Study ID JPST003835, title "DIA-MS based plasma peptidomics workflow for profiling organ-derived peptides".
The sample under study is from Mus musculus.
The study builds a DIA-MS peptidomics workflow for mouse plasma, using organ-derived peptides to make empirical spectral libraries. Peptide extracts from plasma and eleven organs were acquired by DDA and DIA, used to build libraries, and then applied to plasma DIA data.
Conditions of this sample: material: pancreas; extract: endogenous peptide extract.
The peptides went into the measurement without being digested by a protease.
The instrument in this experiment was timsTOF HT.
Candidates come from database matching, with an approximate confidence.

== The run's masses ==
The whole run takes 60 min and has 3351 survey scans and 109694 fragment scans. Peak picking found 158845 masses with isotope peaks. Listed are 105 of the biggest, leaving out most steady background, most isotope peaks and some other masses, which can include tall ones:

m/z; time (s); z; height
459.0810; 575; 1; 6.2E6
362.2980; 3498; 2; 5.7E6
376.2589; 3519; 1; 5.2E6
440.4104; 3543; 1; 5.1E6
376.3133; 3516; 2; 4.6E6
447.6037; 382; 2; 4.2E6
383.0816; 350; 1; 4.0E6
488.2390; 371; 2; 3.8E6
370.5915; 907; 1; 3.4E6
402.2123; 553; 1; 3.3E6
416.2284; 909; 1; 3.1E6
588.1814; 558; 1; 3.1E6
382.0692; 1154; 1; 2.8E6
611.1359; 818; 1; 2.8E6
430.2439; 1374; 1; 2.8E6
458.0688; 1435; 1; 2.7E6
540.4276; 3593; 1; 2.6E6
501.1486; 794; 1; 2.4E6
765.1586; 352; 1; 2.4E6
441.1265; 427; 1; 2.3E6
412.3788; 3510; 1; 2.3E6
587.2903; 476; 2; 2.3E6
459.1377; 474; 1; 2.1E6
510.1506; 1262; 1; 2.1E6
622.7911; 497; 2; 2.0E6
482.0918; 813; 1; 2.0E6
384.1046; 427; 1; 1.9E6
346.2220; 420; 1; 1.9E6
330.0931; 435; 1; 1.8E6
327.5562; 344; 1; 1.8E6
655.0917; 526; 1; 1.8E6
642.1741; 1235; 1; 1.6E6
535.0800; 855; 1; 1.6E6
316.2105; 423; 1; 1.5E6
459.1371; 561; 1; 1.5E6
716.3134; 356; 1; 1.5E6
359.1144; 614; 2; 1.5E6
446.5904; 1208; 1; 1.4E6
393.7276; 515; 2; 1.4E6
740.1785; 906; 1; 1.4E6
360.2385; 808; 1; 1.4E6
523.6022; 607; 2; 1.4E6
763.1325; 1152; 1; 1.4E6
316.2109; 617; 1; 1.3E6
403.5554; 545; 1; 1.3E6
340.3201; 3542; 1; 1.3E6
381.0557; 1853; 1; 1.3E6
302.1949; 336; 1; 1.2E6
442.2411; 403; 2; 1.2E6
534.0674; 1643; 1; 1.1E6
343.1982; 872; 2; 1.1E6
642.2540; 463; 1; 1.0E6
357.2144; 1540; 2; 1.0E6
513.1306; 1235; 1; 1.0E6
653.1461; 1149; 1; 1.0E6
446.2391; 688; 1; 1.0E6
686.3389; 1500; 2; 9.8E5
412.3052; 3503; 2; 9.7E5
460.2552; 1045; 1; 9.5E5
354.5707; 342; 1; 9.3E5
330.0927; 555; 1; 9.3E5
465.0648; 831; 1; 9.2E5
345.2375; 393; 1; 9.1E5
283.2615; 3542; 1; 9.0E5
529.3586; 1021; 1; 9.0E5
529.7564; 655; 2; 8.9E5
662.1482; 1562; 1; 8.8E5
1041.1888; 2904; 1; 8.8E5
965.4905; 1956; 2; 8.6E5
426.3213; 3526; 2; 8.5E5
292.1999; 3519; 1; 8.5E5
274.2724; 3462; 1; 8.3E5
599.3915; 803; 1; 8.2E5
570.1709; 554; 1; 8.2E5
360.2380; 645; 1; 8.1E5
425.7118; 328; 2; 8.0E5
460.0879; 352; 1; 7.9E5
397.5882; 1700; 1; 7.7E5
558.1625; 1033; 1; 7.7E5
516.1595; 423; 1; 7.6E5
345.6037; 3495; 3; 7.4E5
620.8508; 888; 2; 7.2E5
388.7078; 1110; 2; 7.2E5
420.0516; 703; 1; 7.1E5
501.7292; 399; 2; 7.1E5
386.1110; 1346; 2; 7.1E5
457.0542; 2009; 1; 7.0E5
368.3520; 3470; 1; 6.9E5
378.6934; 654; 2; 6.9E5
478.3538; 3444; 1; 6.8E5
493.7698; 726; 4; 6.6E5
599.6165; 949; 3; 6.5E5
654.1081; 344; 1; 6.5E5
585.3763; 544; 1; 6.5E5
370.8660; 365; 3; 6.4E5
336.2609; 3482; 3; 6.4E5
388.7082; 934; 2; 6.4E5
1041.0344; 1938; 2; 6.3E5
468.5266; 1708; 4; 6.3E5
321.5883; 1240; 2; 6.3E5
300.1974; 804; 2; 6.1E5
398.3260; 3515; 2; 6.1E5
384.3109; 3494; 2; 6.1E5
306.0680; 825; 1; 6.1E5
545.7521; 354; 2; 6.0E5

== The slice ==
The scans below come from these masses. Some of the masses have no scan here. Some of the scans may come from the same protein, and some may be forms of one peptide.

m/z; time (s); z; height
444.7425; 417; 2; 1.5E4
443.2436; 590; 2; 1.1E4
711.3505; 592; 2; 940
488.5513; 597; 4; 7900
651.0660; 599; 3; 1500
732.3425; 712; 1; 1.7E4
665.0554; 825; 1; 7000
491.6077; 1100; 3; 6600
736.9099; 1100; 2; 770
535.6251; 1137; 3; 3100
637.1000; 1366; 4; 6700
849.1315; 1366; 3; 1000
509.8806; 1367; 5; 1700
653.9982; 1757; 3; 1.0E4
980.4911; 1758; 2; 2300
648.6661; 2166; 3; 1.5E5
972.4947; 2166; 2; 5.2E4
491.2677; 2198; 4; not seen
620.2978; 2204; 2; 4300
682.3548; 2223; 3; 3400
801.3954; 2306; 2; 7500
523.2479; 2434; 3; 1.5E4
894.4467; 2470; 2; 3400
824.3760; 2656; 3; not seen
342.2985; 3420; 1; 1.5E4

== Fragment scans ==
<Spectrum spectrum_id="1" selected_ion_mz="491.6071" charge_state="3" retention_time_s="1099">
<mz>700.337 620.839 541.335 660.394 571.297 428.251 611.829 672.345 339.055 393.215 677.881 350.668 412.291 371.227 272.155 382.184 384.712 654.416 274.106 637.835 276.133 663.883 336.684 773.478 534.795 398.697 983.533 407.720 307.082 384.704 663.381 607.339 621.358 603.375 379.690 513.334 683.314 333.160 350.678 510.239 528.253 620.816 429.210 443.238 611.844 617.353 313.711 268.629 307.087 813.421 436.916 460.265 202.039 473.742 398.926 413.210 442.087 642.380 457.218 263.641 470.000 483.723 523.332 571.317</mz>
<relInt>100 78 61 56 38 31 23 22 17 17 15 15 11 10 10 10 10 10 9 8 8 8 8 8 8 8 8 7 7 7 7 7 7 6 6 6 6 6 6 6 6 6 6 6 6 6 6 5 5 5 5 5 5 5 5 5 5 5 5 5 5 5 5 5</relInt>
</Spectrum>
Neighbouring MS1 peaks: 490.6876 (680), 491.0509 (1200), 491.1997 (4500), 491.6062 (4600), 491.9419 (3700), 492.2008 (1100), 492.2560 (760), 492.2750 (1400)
Match: ATRGGQELGLKEIT (confident)
Source protein: Leucine carboxyl methyltransferase 1 (Lcmt1, A2RTH5)
Annotation:
ion	m/z
b7	700.337
b12(2+)	620.839
y6	660.394
b6	571.297
GLKE internal	428.251
b12-H2O(2+)	611.829
a7	672.345
b7(2+)	350.668
LGLK internal	412.291
LKE internal	371.227
y7	773.478
b8-NH3(2+)	398.697
b10	983.533
y5	603.375
b7-NH3	683.314
b5	443.238
b8	813.421
y6-H2O	642.380

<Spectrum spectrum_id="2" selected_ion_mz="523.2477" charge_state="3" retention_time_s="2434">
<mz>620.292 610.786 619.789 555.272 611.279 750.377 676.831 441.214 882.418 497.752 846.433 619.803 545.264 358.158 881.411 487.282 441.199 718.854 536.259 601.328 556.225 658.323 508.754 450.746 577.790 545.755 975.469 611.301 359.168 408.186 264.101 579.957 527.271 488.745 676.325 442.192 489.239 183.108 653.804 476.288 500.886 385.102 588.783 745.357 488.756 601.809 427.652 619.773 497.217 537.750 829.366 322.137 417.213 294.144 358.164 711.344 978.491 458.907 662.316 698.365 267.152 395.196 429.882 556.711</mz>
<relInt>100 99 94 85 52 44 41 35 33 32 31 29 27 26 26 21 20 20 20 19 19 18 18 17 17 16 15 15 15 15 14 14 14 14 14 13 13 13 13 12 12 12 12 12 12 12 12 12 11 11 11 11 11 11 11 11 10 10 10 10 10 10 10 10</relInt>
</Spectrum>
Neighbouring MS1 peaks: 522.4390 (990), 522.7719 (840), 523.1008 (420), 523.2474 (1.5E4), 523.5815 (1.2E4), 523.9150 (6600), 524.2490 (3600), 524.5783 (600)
Match: ESLEDLMARMKNM (confident)
Source protein: Ubiquitin-like modifier-activating enzyme 5 (Uba5, Q8VE47)
Annotation:
ion	m/z
y10(2+)+i	620.292
y10-H2O(2+)	610.786
y10(2+)	619.789
y9(2+)	555.272
y10-NH3(2+)	611.279
y6	750.377
y7(2+)	441.214
y8(2+)	497.752
y7	881.411
ARMK internal	487.282
b4-H2O	441.199
b5-H2O	556.225
y2	264.101
y11(2+)	676.325
y8-NH3(2+)	489.239
b10(2+)	588.783
LED internal	358.164
y12-NH3(2+)	711.344
y5-NH3	662.316

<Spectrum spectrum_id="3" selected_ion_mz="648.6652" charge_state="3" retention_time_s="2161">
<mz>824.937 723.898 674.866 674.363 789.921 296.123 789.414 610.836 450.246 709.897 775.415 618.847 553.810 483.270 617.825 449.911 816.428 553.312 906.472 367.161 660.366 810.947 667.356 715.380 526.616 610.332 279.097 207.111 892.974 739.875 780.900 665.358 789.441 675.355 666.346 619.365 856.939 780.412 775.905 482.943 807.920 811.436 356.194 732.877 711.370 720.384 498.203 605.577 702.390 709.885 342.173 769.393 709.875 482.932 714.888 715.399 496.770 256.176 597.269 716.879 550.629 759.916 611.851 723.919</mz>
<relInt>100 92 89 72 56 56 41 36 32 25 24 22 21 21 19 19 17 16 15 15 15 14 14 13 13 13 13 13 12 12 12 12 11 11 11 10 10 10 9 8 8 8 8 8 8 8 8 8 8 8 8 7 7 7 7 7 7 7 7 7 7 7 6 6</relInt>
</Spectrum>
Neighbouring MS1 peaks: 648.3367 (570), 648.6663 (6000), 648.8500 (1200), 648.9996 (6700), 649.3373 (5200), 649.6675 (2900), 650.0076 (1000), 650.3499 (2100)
Match: RVSKFSTWINQVMAYN (confident)
Source protein: Chymopasin (Ctrl, Q9ER05)
Annotation:
ion	m/z
b14(2+)	824.937
b12(2+)	723.898
b11(2+)+i	674.866
b11(2+)	674.363
b13(2+)+i	789.921
y2	296.123
b13(2+)	789.414
b9(2+)+i	553.810
b14-NH3(2+)	816.428
b9(2+)	553.312
b15(2+)	906.472
y3	367.161
b12-NH3(2+)	715.380
b10(2+)	610.332
y2-NH3	279.097
b13-NH3(2+)	780.900
b11-H2O(2+)	665.358
b13-H2O(2+)	780.412
INQ internal	356.194
y4	498.203
b12-H2O(2+)	714.888
b8(2+)	496.770
b2	256.176
y5	597.269

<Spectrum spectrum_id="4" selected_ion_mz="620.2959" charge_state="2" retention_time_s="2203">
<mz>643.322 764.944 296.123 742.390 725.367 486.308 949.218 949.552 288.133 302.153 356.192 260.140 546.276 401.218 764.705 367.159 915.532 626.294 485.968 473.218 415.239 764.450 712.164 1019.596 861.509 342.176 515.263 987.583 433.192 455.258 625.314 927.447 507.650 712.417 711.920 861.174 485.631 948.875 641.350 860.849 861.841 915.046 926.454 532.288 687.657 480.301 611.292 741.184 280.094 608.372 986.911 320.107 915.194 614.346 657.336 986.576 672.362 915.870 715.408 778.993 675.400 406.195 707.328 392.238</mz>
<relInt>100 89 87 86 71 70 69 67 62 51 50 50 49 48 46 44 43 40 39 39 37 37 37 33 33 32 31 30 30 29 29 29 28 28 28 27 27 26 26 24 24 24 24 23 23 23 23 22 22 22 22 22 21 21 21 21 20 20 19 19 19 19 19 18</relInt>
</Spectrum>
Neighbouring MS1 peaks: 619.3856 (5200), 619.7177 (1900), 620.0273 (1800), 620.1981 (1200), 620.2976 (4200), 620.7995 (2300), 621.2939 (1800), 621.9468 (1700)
Match: TWINQVMAYN (confident)
Source protein: Chymopasin (Ctrl, Q9ER05)
Annotation:
ion	m/z
b5	643.322
y2	296.123
b6	742.390
b6-NH3	725.367
b2	288.133
VMA internal	302.153
INQ internal	356.192
a2	260.140
b3	401.218
y3	367.159
b5-NH3	626.294
NQVM internal	473.218
NQV internal	342.176
b4	515.263
INQV internal	455.258
b5-H2O	625.314
b8-NH3	927.447
b8-H2O	926.454
parent-H2O(2+)	611.292

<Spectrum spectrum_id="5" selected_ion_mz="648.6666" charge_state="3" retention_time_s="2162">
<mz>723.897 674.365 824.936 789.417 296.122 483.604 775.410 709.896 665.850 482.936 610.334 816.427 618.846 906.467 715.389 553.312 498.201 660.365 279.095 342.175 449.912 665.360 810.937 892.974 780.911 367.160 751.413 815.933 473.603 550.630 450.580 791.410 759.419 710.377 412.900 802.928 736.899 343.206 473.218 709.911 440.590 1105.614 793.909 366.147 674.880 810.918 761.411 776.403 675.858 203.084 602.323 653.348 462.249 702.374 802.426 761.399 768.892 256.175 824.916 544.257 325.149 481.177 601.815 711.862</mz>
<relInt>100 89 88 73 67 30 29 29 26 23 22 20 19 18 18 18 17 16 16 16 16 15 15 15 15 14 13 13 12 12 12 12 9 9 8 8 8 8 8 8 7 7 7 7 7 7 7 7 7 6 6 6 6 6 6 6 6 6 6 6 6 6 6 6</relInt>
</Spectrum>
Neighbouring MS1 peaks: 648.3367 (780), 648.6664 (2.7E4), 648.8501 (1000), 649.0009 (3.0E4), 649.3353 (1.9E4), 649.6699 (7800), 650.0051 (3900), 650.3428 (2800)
Same precursor as scan 3 and at about the same time. Shared peaks include scan 3's b11(2+), b12(2+), b13(2+), b14(2+), b15(2+), y2, y3 and y4.
Match: RVSKFSTWINQVMAYN (confident)
Source protein: Chymopasin (Ctrl, Q9ER05)
Annotation:
ion	m/z
b12(2+)	723.897
b11(2+)	674.365
b14(2+)	824.936
b13(2+)	789.417
y2	296.122
b11-NH3(2+)	665.850
b10(2+)	610.334
b14-NH3(2+)	816.427
b15(2+)	906.467
b12-NH3(2+)	715.389
b9(2+)	553.312
y4	498.201
y2-NH3	279.095
NQV internal	342.175
b11-H2O(2+)	665.360
b13-NH3(2+)	780.911
y3	367.160
b14-H2O(2+)	815.933
b3	343.206
NQVM internal	473.218
b9	1105.614
MAY internal	366.147
MA internal	203.084
b2	256.175
y4-NH3	481.177
b10-NH3(2+)	601.815

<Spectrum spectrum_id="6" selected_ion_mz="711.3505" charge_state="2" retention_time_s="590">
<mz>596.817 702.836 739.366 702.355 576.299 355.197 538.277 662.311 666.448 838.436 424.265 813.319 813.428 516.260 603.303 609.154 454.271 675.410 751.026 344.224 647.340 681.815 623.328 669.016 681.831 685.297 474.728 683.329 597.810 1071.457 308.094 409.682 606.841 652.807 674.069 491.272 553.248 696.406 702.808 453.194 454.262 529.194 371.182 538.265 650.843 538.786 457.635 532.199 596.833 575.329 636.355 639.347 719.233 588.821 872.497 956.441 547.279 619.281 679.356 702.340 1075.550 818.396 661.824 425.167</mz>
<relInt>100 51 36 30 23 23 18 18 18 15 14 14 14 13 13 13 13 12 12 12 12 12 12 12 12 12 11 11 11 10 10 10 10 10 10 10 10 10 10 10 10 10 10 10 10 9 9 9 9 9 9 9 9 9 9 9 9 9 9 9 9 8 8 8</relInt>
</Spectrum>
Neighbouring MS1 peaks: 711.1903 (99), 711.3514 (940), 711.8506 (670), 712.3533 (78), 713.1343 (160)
Match: NDPEKVYGSGEKV (fairly confident)
Source protein: Thioredoxin-interacting protein (Txnip, Q8BG60)
Annotation:
ion	m/z
y11(2+)	596.817
parent-NH3(2+)	702.836
y7	739.366
y6	576.299
PEK internal	355.197
y8	838.436
PEKV internal	454.271
b6	683.329
b12(2+)	652.807
parent-H2O(2+)	702.340

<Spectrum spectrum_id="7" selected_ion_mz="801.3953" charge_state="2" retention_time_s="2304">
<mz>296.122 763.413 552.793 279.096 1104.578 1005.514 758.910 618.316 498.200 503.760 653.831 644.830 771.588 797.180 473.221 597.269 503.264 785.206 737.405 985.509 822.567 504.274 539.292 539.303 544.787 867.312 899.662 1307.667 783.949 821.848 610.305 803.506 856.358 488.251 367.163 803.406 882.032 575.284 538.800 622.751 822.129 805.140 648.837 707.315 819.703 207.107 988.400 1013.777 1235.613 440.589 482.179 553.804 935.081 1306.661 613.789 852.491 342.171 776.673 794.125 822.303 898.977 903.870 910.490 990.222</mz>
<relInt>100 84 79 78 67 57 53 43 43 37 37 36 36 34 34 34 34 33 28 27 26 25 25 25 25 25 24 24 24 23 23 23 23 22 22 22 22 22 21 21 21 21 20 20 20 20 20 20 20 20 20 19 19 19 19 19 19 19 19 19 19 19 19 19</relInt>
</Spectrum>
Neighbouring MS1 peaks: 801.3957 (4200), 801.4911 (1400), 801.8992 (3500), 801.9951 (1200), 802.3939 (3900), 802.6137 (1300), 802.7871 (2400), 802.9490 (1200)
Relative to scan 3, the neutral mass is about 342.20 Da lighter. Recurring here: scan 3's y2, y3, y4 and y5. Moved by the same mass, divided by the ion's charge: that scan's b11(2+) to 503.264 (b8(2+) here), b12(2+) to 552.793 (b9(2+) here), b13(2+) to 618.316 (b10(2+) here), b14(2+) to 653.831 (b11(2+) here).
Match: KFSTWINQVMAYN (fairly confident)
Source protein: Chymopasin (Ctrl, Q9ER05)
Annotation:
ion	m/z
y2	296.122
b6	763.413
b9(2+)	552.793
y2-NH3	279.096
b9	1104.578
b8	1005.514
b10(2+)	618.316
y4	498.200
b11(2+)	653.831
b11-H2O(2+)	644.830
y5	597.269
b8(2+)	503.264
b11+i	1307.667
STWI internal	488.251
y3	367.163
b10	1235.613
b11	1306.661

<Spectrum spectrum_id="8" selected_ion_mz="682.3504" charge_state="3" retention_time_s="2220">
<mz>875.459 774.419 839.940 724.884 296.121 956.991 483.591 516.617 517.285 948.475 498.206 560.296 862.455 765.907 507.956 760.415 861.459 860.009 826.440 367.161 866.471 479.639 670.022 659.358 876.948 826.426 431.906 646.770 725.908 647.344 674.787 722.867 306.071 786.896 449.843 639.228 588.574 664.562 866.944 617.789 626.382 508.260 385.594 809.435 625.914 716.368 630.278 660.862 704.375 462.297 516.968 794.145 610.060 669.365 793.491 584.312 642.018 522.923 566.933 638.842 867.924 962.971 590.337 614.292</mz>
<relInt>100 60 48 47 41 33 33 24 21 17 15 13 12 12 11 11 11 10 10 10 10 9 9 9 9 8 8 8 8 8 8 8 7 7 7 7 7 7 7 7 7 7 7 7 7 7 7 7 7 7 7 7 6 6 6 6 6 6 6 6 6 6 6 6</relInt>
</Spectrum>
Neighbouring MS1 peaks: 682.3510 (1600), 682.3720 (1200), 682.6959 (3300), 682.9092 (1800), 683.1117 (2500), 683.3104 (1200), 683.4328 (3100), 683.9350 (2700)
Against scan 5, this peptide measures about 101.05 Da heavier. Recurring here: scan 5's y2, y3 and y4. Shifted by that mass, divided by the ion's charge: that scan's b10(2+) to 660.862 (b11(2+) here), b11(2+) to 724.884 (b12(2+) here), b12(2+) to 774.419 (b13(2+) here), b13(2+) to 839.940 (b14(2+) here), b14(2+) to 875.459 (b15(2+) here).
Match: TRVSKFSTWINQVMAYN (fairly confident)
Source protein: Chymopasin (Ctrl, Q9ER05)
Annotation:
ion	m/z
b15(2+)	875.459
b13(2+)	774.419
b14(2+)	839.940
b12(2+)	724.884
y2	296.121
b16(2+)	956.991
b16-NH3(2+)	948.475
y4	498.206
b13-NH3(2+)	765.907
y3	367.161
b15-NH3(2+)	866.944
b12-NH3(2+)	716.368
b11(2+)	660.862

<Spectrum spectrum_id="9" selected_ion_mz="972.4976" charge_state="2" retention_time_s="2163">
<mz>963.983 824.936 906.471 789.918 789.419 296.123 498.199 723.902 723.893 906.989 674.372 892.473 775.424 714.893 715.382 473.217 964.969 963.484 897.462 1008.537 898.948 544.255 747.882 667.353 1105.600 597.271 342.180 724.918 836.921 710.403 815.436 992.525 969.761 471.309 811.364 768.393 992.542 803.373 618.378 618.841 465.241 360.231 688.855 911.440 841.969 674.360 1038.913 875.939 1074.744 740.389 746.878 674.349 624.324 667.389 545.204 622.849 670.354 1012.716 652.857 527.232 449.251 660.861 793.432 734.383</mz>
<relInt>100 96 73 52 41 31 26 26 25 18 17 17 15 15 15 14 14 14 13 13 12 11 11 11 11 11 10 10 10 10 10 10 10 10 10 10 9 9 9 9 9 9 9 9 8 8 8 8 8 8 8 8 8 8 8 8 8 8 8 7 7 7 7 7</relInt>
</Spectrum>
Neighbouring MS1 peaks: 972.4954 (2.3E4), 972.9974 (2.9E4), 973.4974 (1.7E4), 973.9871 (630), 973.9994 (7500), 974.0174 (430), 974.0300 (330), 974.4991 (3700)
Same neutral mass as scan 5, at another charge and at about the same time. Shared peaks include that scan's b9, b11(2+), b12(2+), b13(2+), b14(2+), b15(2+), y2 and y4.
Match: RVSKFSTWINQVMAYN (confident)
Source protein: Chymopasin (Ctrl, Q9ER05)
Annotation:
ion	m/z
parent-NH3(2+)	963.983
b14(2+)	824.936
b15(2+)	906.471
b13(2+)+i	789.918
b13(2+)	789.419
y2	296.123
y4	498.199
b12(2+)	723.893
b12-H2O(2+)	714.893
b12-NH3(2+)	715.382
NQVM internal	473.217
parent-H2O(2+)	963.484
b15-H2O(2+)	897.462
b9	1105.600
y5	597.271
NQV internal	342.180
b8	992.525
b4	471.309
b5	618.378
b11(2+)	674.360

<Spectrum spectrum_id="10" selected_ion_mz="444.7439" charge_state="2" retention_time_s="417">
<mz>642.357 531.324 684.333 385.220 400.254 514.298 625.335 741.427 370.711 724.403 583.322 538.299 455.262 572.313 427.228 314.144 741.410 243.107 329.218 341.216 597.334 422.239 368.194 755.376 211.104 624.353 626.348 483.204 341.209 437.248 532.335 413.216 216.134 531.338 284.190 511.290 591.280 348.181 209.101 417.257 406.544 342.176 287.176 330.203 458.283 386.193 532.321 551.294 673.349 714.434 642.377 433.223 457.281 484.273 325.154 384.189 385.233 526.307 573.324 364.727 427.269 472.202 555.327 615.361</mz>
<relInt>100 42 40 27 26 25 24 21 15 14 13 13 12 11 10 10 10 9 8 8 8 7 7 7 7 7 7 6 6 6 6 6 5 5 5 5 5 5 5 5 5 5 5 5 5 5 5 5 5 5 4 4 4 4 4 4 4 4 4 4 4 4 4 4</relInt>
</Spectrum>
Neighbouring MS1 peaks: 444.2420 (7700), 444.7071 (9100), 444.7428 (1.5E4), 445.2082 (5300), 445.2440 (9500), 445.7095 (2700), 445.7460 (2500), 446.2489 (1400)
Match: SKLAGGQVE (confident)
Source protein: Alpha-endosulfine (Ensa, P60840)
Annotation:
ion	m/z
b7	642.357
b4	400.254
b6	514.298
b7-NH3	625.335
b8	741.427
b8-NH3	724.403
AGGQ internal	314.144
GGQ internal	243.107
b3	329.218
b7-H2O	624.353
b2	216.134
GGQV internal	342.176
y7	673.349
b5	457.281
y5-NH3	472.202

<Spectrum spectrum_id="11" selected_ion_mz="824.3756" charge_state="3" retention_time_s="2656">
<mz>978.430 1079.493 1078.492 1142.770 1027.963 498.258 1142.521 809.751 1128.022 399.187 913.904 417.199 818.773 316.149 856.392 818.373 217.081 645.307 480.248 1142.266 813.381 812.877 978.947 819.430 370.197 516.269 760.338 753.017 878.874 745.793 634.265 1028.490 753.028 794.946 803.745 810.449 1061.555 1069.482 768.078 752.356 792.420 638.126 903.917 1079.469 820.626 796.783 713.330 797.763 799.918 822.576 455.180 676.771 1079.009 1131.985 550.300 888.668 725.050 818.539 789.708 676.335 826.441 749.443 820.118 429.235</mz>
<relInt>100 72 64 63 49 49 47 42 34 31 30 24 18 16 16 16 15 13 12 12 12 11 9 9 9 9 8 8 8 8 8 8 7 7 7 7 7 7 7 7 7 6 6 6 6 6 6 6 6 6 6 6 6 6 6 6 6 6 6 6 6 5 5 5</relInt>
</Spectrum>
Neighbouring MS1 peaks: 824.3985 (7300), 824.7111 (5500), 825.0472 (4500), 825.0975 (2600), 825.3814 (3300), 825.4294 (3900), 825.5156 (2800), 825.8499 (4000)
Match: SEVTVEDSGESLEDLMARMKNM (fairly confident)
Source protein: Ubiquitin-like modifier-activating enzyme 5 (Uba5, Q8VE47)
Annotation:
ion	m/z
y17(2+)	978.430
y19(2+)	1078.492
y18(2+)	1027.963
b5-H2O	498.258
y20(2+)	1128.022
b4-H2O	399.187
y16(2+)	913.904
b4	417.199
b3	316.149
y15(2+)	856.392
parent-H2O(3+)	818.373
b2	217.081
b6	645.307
y14(2+)+i	813.381
y14(2+)	812.877
b5	516.269
b7	760.338
y19-H2O(2+)	1069.482
y11(2+)	676.335
EVTV internal	429.235

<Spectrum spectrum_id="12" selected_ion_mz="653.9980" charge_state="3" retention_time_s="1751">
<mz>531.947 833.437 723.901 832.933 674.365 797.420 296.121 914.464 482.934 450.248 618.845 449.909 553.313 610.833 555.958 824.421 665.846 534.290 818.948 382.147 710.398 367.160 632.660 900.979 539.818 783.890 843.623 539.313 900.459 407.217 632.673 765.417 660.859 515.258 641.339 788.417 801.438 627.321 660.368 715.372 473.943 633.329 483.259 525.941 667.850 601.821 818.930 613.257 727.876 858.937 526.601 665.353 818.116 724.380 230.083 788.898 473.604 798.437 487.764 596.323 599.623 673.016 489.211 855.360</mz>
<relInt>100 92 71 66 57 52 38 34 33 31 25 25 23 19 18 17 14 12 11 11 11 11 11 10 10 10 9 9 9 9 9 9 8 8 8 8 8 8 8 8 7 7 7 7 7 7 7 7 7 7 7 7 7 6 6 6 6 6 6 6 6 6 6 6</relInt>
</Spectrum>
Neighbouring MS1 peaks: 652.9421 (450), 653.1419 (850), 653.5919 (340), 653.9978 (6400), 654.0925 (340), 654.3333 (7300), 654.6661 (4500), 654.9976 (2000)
Against scan 9, this peptide measures about 15.99 Da heavier. Recurring here: that scan's b11(2+), b12(2+) and y2. Shifted by that mass, divided by the ion's charge: scan 9's b13(2+) to 797.420, b14(2+) to 832.933, b15(2+) to 914.464, y5 to 613.257.
Match: RVSKFSTWINQVM[Oxidation]AYN (fairly confident)
Source protein: Chymopasin (Ctrl, Q9ER05)
Annotation:
ion	m/z
b14(2+)+i	833.437
b12(2+)	723.901
b14(2+)	832.933
b11(2+)	674.365
b13(2+)	797.420
y2	296.121
b15(2+)	914.464
b9(2+)	553.313
b14-NH3(2+)	824.421
b11-NH3(2+)	665.846
y3	367.160
parent-CH4SO(3+)	632.660
TWIN internal	515.258
b13-H2O(2+)	788.417
b12-NH3(2+)	715.372
b10-NH3(2+)	601.821
y5	613.257
b11-H2O(2+)	665.353
b13-NH3(2+)	788.898
b8-H2O(2+)	487.764
NQVM[Oxidation] internal	489.211
y7	855.360

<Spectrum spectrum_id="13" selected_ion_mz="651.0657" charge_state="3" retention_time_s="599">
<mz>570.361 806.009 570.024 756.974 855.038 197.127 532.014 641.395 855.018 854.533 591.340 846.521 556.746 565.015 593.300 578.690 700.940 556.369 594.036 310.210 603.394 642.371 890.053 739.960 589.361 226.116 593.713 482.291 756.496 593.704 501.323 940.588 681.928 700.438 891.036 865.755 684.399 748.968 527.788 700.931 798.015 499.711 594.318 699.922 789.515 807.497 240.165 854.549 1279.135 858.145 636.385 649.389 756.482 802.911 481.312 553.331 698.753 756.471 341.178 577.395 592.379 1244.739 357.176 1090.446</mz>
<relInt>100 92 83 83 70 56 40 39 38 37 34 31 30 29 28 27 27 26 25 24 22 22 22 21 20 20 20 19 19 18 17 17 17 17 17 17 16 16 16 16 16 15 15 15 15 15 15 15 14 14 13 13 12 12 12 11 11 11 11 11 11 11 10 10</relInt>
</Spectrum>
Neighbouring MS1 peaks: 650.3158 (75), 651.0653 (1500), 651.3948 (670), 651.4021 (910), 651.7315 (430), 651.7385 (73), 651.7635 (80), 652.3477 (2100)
Match: ATAPVLTPAKITGKGKKRN (fairly confident)
Source protein: Dolichyl-diphosphooligosaccharide--protein glycosyltransferase subunit KCP2 (Krtcap2, Q5RL79)
Annotation:
ion	m/z
y16(3+)+i	570.361
y15(2+)	806.009
y16(3+)	570.024
y16(2+)+i	855.038
y16(2+)	854.533
y17(3+)+i	594.036
y17(2+)	890.053
b3-H2O	226.116
y17(3+)	593.704
y9(2+)	501.323
y18(2+)	940.588
y13(2+)	699.922
b6	553.331
y14(2+)	756.471
b4	341.178

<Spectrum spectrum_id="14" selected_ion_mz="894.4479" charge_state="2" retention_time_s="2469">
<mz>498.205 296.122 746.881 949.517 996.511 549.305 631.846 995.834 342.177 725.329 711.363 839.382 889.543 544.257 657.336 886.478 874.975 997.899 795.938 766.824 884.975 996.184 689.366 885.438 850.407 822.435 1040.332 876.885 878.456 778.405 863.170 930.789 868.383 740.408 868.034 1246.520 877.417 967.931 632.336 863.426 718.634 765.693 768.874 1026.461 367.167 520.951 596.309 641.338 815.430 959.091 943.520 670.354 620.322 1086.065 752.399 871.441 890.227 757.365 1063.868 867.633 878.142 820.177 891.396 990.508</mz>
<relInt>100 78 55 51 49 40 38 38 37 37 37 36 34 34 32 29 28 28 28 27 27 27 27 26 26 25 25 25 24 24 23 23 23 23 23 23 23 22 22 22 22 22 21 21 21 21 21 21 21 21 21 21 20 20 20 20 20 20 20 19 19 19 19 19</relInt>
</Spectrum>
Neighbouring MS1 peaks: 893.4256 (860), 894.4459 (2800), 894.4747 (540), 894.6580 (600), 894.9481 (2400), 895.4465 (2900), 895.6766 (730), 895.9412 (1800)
Compared with scan 3, this peptide measures about 156.09 Da lighter. Shared peaks include that scan's y2, y3 and y4. Shifted by that mass, divided by the ion's charge: scan 3's b11(2+) to 596.309 (b10(2+) here), b13(2+) to 711.363 (b12(2+) here), b14(2+) to 746.881 (b13(2+) here).
Match: VSKFSTWINQVMAYN (confident)
Source protein: Chymopasin (Ctrl, Q9ER05)
Annotation:
ion	m/z
y4	498.205
y2	296.122
b13(2+)	746.881
b8	949.517
b5	549.305
NQV internal	342.177
y6	725.329
b12(2+)	711.363
y7	839.382
parent-H2O(2+)	885.438
b6-H2O	632.336
y3	367.167
b10(2+)	596.309

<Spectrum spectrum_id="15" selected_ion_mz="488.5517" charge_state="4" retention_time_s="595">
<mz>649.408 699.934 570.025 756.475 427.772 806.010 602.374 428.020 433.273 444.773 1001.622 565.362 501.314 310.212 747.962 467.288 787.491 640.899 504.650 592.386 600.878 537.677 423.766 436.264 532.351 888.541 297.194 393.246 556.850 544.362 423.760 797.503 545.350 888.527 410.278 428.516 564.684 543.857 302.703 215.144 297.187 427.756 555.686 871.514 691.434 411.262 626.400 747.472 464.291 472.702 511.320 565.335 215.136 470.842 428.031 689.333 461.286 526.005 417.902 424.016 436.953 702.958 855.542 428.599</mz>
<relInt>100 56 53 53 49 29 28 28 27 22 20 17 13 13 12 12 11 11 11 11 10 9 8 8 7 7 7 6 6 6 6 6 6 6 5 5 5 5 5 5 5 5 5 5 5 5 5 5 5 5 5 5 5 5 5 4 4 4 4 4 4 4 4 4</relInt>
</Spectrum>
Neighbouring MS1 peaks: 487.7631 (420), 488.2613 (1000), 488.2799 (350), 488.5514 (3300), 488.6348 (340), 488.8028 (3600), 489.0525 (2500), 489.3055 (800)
Same neutral mass as scan 13, at another charge and at about the same time. The peaks in common include that scan's y9(2+), y13(2+), y14(2+), y15(2+) and y16(3+).
Match: ATAPVLTPAKITGKGKKRN (confident)
Source protein: Dolichyl-diphosphooligosaccharide--protein glycosyltransferase subunit KCP2 (Krtcap2, Q5RL79)
Annotation:
ion	m/z
y12(2+)	649.408
y13(2+)	699.934
y16(3+)	570.025
y14(2+)	756.475
y16(4+)	427.772
y15(2+)	806.010
y5	602.374
y16(4+)+i	428.020
y12(3+)	433.273
y8(2+)	444.773
y9	1001.622
y10(2+)	565.362
y9(2+)	501.314
PVL internal	310.212
y14-NH3(2+)	747.962
y7	787.491
y12-NH3(2+)	640.899
y14(3+)	504.650
y11(2+)	600.878
y15(3+)	537.677
y8-NH3(2+)	436.264
y8	888.541
PAK internal	297.194
y10-NH3(2+)	556.850
y15-NH3(2+)	797.503
y4	545.350
PAKI internal	410.278
y8-NH3	871.514
PVLT internal	411.262
y14-H2O(2+)	747.472

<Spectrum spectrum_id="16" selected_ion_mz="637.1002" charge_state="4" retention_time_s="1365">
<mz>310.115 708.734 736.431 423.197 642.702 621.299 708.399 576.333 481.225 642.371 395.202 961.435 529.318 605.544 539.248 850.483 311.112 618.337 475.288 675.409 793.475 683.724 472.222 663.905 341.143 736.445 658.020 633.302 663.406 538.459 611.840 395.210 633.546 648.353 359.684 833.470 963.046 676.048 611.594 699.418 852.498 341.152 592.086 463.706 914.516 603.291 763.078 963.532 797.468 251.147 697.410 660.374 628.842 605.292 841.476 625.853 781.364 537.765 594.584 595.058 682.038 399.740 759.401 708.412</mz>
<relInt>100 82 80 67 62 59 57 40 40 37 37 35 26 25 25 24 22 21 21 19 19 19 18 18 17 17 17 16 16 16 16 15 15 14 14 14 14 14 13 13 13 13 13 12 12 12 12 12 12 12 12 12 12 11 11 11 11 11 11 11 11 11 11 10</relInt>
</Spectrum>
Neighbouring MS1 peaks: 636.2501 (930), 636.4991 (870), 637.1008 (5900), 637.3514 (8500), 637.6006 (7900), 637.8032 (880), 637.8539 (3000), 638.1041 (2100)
Match: GDHIPTPQDLPQRKSSLVTSKLAG (fairly confident)
Source protein: Alpha-endosulfine (Ensa, P60840)
Annotation:
ion	m/z
b3	310.115
y20(3+)+i	708.734
y14(2+)	736.431
b4	423.197
y18(3+)+i	642.702
b6	621.299
y20(3+)	708.399
y6	576.333
b9(2+)	481.225
y18(3+)	642.371
a4	395.202
b9	961.435
PTPQD internal	539.248
y16(2+)	850.483
y5	475.288
y7	675.409
b9-H2O(2+)	472.222
PQD internal	341.143
b7(2+)	359.684
y18(2+)	963.046
y19(3+)	676.048
y17(2+)	914.516
b6-H2O	603.291
y16-H2O(2+)	841.476
b10(2+)	537.765

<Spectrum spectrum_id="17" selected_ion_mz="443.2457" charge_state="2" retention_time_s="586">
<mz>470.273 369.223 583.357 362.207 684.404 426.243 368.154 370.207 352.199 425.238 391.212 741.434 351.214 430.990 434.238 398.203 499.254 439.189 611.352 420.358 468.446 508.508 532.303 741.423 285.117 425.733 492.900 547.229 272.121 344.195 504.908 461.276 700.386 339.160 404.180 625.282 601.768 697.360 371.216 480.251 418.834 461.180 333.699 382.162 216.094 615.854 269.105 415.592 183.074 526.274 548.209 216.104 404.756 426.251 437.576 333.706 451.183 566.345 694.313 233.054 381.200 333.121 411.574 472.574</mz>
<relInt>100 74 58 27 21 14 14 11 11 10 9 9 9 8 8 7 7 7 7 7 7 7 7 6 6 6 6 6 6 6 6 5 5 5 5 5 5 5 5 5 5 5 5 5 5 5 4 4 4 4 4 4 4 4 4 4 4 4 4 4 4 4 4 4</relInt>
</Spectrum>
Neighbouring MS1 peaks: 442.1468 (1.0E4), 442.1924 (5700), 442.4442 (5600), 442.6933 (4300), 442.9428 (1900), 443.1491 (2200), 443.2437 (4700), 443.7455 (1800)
Match: SGGTLTPPR (confident)
Source protein: Laminin subunit alpha-2 (Lama2, Q60675)
Annotation:
ion	m/z
y4	470.273
y3	369.223
y5	583.357
y7-H2O(2+)	362.207
y6	684.404
y3-NH3	352.199
y8-NH3(2+)	391.212
y3-H2O	351.214
parent-H2O(2+)	434.238
b5-H2O	398.203
b6-H2O	499.254
y7	741.423
b4-H2O	285.117
y7(2+)	371.216
y6-H2O(2+)	333.699

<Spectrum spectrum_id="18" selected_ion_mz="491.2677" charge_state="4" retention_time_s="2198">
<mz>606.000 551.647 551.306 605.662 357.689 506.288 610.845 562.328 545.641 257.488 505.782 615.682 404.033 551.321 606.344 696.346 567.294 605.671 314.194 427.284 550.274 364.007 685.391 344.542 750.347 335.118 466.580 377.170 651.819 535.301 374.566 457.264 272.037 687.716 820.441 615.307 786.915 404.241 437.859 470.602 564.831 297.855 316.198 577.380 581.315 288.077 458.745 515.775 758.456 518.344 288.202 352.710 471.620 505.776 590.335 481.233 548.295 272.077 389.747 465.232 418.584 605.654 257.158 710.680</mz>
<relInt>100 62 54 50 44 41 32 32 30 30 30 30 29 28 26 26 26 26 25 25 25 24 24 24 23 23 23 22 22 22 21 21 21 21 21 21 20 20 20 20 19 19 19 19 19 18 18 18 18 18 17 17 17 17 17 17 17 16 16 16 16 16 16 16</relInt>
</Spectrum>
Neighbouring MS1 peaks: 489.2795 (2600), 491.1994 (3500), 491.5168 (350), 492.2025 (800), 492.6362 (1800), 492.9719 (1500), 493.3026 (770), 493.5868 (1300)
Match: FYQRFPLSFGFQRLR (fairly confident)
Source protein: ER degradation-enhancing alpha-mannosidase-like protein 1 (Edem1, Q925U4)
Annotation:
ion	m/z
y14(3+)+i	606.000
y13(3+)	551.306
y14(3+)	605.662
y10(2+)	610.845
y9(2+)	562.328
y8(2+)	505.782
y2	288.202

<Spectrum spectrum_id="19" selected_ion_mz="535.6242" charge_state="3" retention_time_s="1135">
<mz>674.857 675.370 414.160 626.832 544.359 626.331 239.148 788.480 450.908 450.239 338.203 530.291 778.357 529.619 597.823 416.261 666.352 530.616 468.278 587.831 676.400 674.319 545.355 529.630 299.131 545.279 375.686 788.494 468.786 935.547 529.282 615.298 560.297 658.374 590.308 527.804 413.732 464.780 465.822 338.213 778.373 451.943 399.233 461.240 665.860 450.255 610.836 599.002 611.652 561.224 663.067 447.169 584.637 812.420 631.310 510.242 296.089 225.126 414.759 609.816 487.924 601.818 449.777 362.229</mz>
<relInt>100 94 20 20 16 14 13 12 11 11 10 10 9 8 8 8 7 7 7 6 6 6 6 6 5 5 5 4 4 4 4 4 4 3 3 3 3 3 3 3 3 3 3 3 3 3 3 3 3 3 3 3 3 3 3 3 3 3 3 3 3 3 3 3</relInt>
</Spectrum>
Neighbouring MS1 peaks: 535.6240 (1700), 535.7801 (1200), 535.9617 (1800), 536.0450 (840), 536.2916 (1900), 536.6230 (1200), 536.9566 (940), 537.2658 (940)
Match: QKPGGSDFLMKRLQ (confident)
Source protein: Alpha-endosulfine (Ensa, P60840)
Annotation:
ion	m/z
y12(2+)	674.857
PGGSD internal	414.160
y11(2+)+i	626.832
y4	544.359
y11(2+)	626.331
b2-H2O	239.148
y6	788.480
b5-H2O	450.239
y5(2+)	338.203
parent-H2O(3+)	529.619
y10(2+)	597.823
y3	416.261
y12-NH3(2+)	666.352
y7(2+)	468.278
y7	935.547
y9-H2O(2+)	560.297
y5-NH3	658.374
y3-NH3	399.233
y12-H2O(2+)	665.860

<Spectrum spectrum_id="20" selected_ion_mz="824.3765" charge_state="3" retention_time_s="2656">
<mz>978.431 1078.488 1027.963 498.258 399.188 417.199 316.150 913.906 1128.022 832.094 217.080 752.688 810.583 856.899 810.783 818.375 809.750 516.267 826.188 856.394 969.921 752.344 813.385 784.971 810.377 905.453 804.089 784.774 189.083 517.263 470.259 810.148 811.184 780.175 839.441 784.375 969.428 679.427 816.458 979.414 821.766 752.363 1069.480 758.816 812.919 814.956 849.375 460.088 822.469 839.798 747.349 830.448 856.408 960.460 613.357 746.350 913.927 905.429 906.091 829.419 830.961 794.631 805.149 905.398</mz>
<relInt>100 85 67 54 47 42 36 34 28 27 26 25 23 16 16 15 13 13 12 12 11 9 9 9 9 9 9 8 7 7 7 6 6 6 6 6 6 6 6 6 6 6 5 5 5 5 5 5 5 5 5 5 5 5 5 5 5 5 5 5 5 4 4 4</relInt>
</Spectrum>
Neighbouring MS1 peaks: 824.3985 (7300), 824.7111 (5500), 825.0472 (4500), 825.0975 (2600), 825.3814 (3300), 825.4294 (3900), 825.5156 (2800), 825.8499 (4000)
The same precursor as scan 11 and at about the same time. Recurring here: that scan's b4, b5, y15(2+), y16(2+), y17(2+), y18(2+), y19(2+) and y20(2+).
Match: SEVTVEDSGESLEDLMARMKNM (fairly confident)
Source protein: Ubiquitin-like modifier-activating enzyme 5 (Uba5, Q8VE47)
Annotation:
ion	m/z
y17(2+)	978.431
y19(2+)	1078.488
y18(2+)	1027.963
b5-H2O	498.258
b4-H2O	399.188
b4	417.199
b3	316.150
y16(2+)	913.906
y20(2+)	1128.022
b2	217.080
y15(2+)+i	856.899
parent-H2O(3+)	818.375
b5	516.267
y15(2+)	856.394
y17-NH3(2+)	969.921
y13(2+)	784.375
y17-H2O(2+)	969.428
y19-H2O(2+)	1069.480
y16-NH3(2+)	905.398

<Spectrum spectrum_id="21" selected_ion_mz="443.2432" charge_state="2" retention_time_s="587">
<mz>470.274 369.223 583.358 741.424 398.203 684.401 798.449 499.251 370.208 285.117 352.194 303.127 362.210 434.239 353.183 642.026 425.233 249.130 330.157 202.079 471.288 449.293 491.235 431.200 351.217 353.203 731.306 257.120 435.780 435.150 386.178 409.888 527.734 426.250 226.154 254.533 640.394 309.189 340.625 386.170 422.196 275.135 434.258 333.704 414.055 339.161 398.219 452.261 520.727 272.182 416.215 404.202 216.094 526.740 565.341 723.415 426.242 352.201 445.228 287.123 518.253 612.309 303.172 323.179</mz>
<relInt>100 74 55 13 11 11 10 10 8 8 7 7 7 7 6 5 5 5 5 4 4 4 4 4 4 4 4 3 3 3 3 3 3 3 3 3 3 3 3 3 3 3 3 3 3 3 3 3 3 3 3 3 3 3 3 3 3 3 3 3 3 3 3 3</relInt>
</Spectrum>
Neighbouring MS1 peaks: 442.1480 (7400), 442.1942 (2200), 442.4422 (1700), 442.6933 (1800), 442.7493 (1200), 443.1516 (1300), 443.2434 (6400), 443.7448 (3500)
The same precursor as scan 17 and at about the same time. The peaks in common include scan 17's y3, y4, y5, y6 and y7.
Match: SGGTLTPPR (confident)
Source protein: Laminin subunit alpha-2 (Lama2, Q60675)
Annotation:
ion	m/z
y4	470.274
y3	369.223
y5	583.358
y7	741.424
b5-H2O	398.203
y6	684.401
y8	798.449
b6-H2O	499.251
b4-H2O	285.117
b4	303.127
y7-H2O(2+)	362.210
parent-H2O(2+)	434.239
b3	202.079
a4	275.135
y6-H2O(2+)	333.704
y4-H2O	452.261
b5	416.215
y5-H2O	565.341
y7-H2O	723.415
y3-NH3	352.201

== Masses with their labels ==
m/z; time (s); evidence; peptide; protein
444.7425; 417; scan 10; SKLAGGQVE; Ensa
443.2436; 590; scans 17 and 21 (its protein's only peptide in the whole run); SGGTLTPPR; Lama2 (rests on one peptide)
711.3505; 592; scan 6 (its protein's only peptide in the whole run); NDPEKVYGSGEKV; Txnip (rests on one peptide)
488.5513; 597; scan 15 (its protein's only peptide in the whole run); ATAPVLTPAKITGKGKKRN; Krtcap2 (rests on one peptide)
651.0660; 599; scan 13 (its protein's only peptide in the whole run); ATAPVLTPAKITGKGKKRN; Krtcap2 (rests on one peptide)
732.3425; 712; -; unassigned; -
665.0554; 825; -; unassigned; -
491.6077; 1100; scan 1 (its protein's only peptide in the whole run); ATRGGQELGLKEIT; Lcmt1 (rests on one peptide)
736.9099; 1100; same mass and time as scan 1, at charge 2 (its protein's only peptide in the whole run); ATRGGQELGLKEIT; Lcmt1 (rests on one peptide)
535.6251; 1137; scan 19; QKPGGSDFLMKRLQ; Ensa
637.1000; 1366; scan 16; GDHIPTPQDLPQRKSSLVTSKLAG; Ensa
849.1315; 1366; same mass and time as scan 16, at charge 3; GDHIPTPQDLPQRKSSLVTSKLAG; Ensa
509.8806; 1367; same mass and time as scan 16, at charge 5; GDHIPTPQDLPQRKSSLVTSKLAG; Ensa
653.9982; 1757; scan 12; RVSKFSTWINQVM[Oxidation]AYN; Ctrl
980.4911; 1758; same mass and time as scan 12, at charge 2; RVSKFSTWINQVM[Oxidation]AYN; Ctrl
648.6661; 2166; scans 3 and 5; RVSKFSTWINQVMAYN; Ctrl
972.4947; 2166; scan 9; RVSKFSTWINQVMAYN; Ctrl
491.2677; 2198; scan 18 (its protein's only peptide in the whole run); FYQRFPLSFGFQRLR; Edem1 (rests on one peptide)
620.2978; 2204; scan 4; TWINQVMAYN; Ctrl
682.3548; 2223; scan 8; TRVSKFSTWINQVMAYN; Ctrl
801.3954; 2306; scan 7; KFSTWINQVMAYN; Ctrl
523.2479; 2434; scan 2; ESLEDLMARMKNM; Uba5
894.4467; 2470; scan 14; VSKFSTWINQVMAYN; Ctrl
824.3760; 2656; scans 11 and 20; SEVTVEDSGESLEDLMARMKNM; Uba5
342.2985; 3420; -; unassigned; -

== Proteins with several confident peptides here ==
- Scans 2, 11 and 20: 2 peptides of Ubiquitin-like modifier-activating enzyme 5 (Uba5, Q8VE47). These scans cover residues 382-403 of its 403 residues.
- Scans 3, 4, 5, 7, 8, 9, 12 and 14: 5 peptides of Chymopasin (Ctrl, Q9ER05). These scans cover residues 248-264 of its 264 residues.
- Scans 10, 16 and 19: 3 peptides of Alpha-endosulfine (Ensa, P60840). These scans cover residues 46-59 and 94-121 of its 121 residues.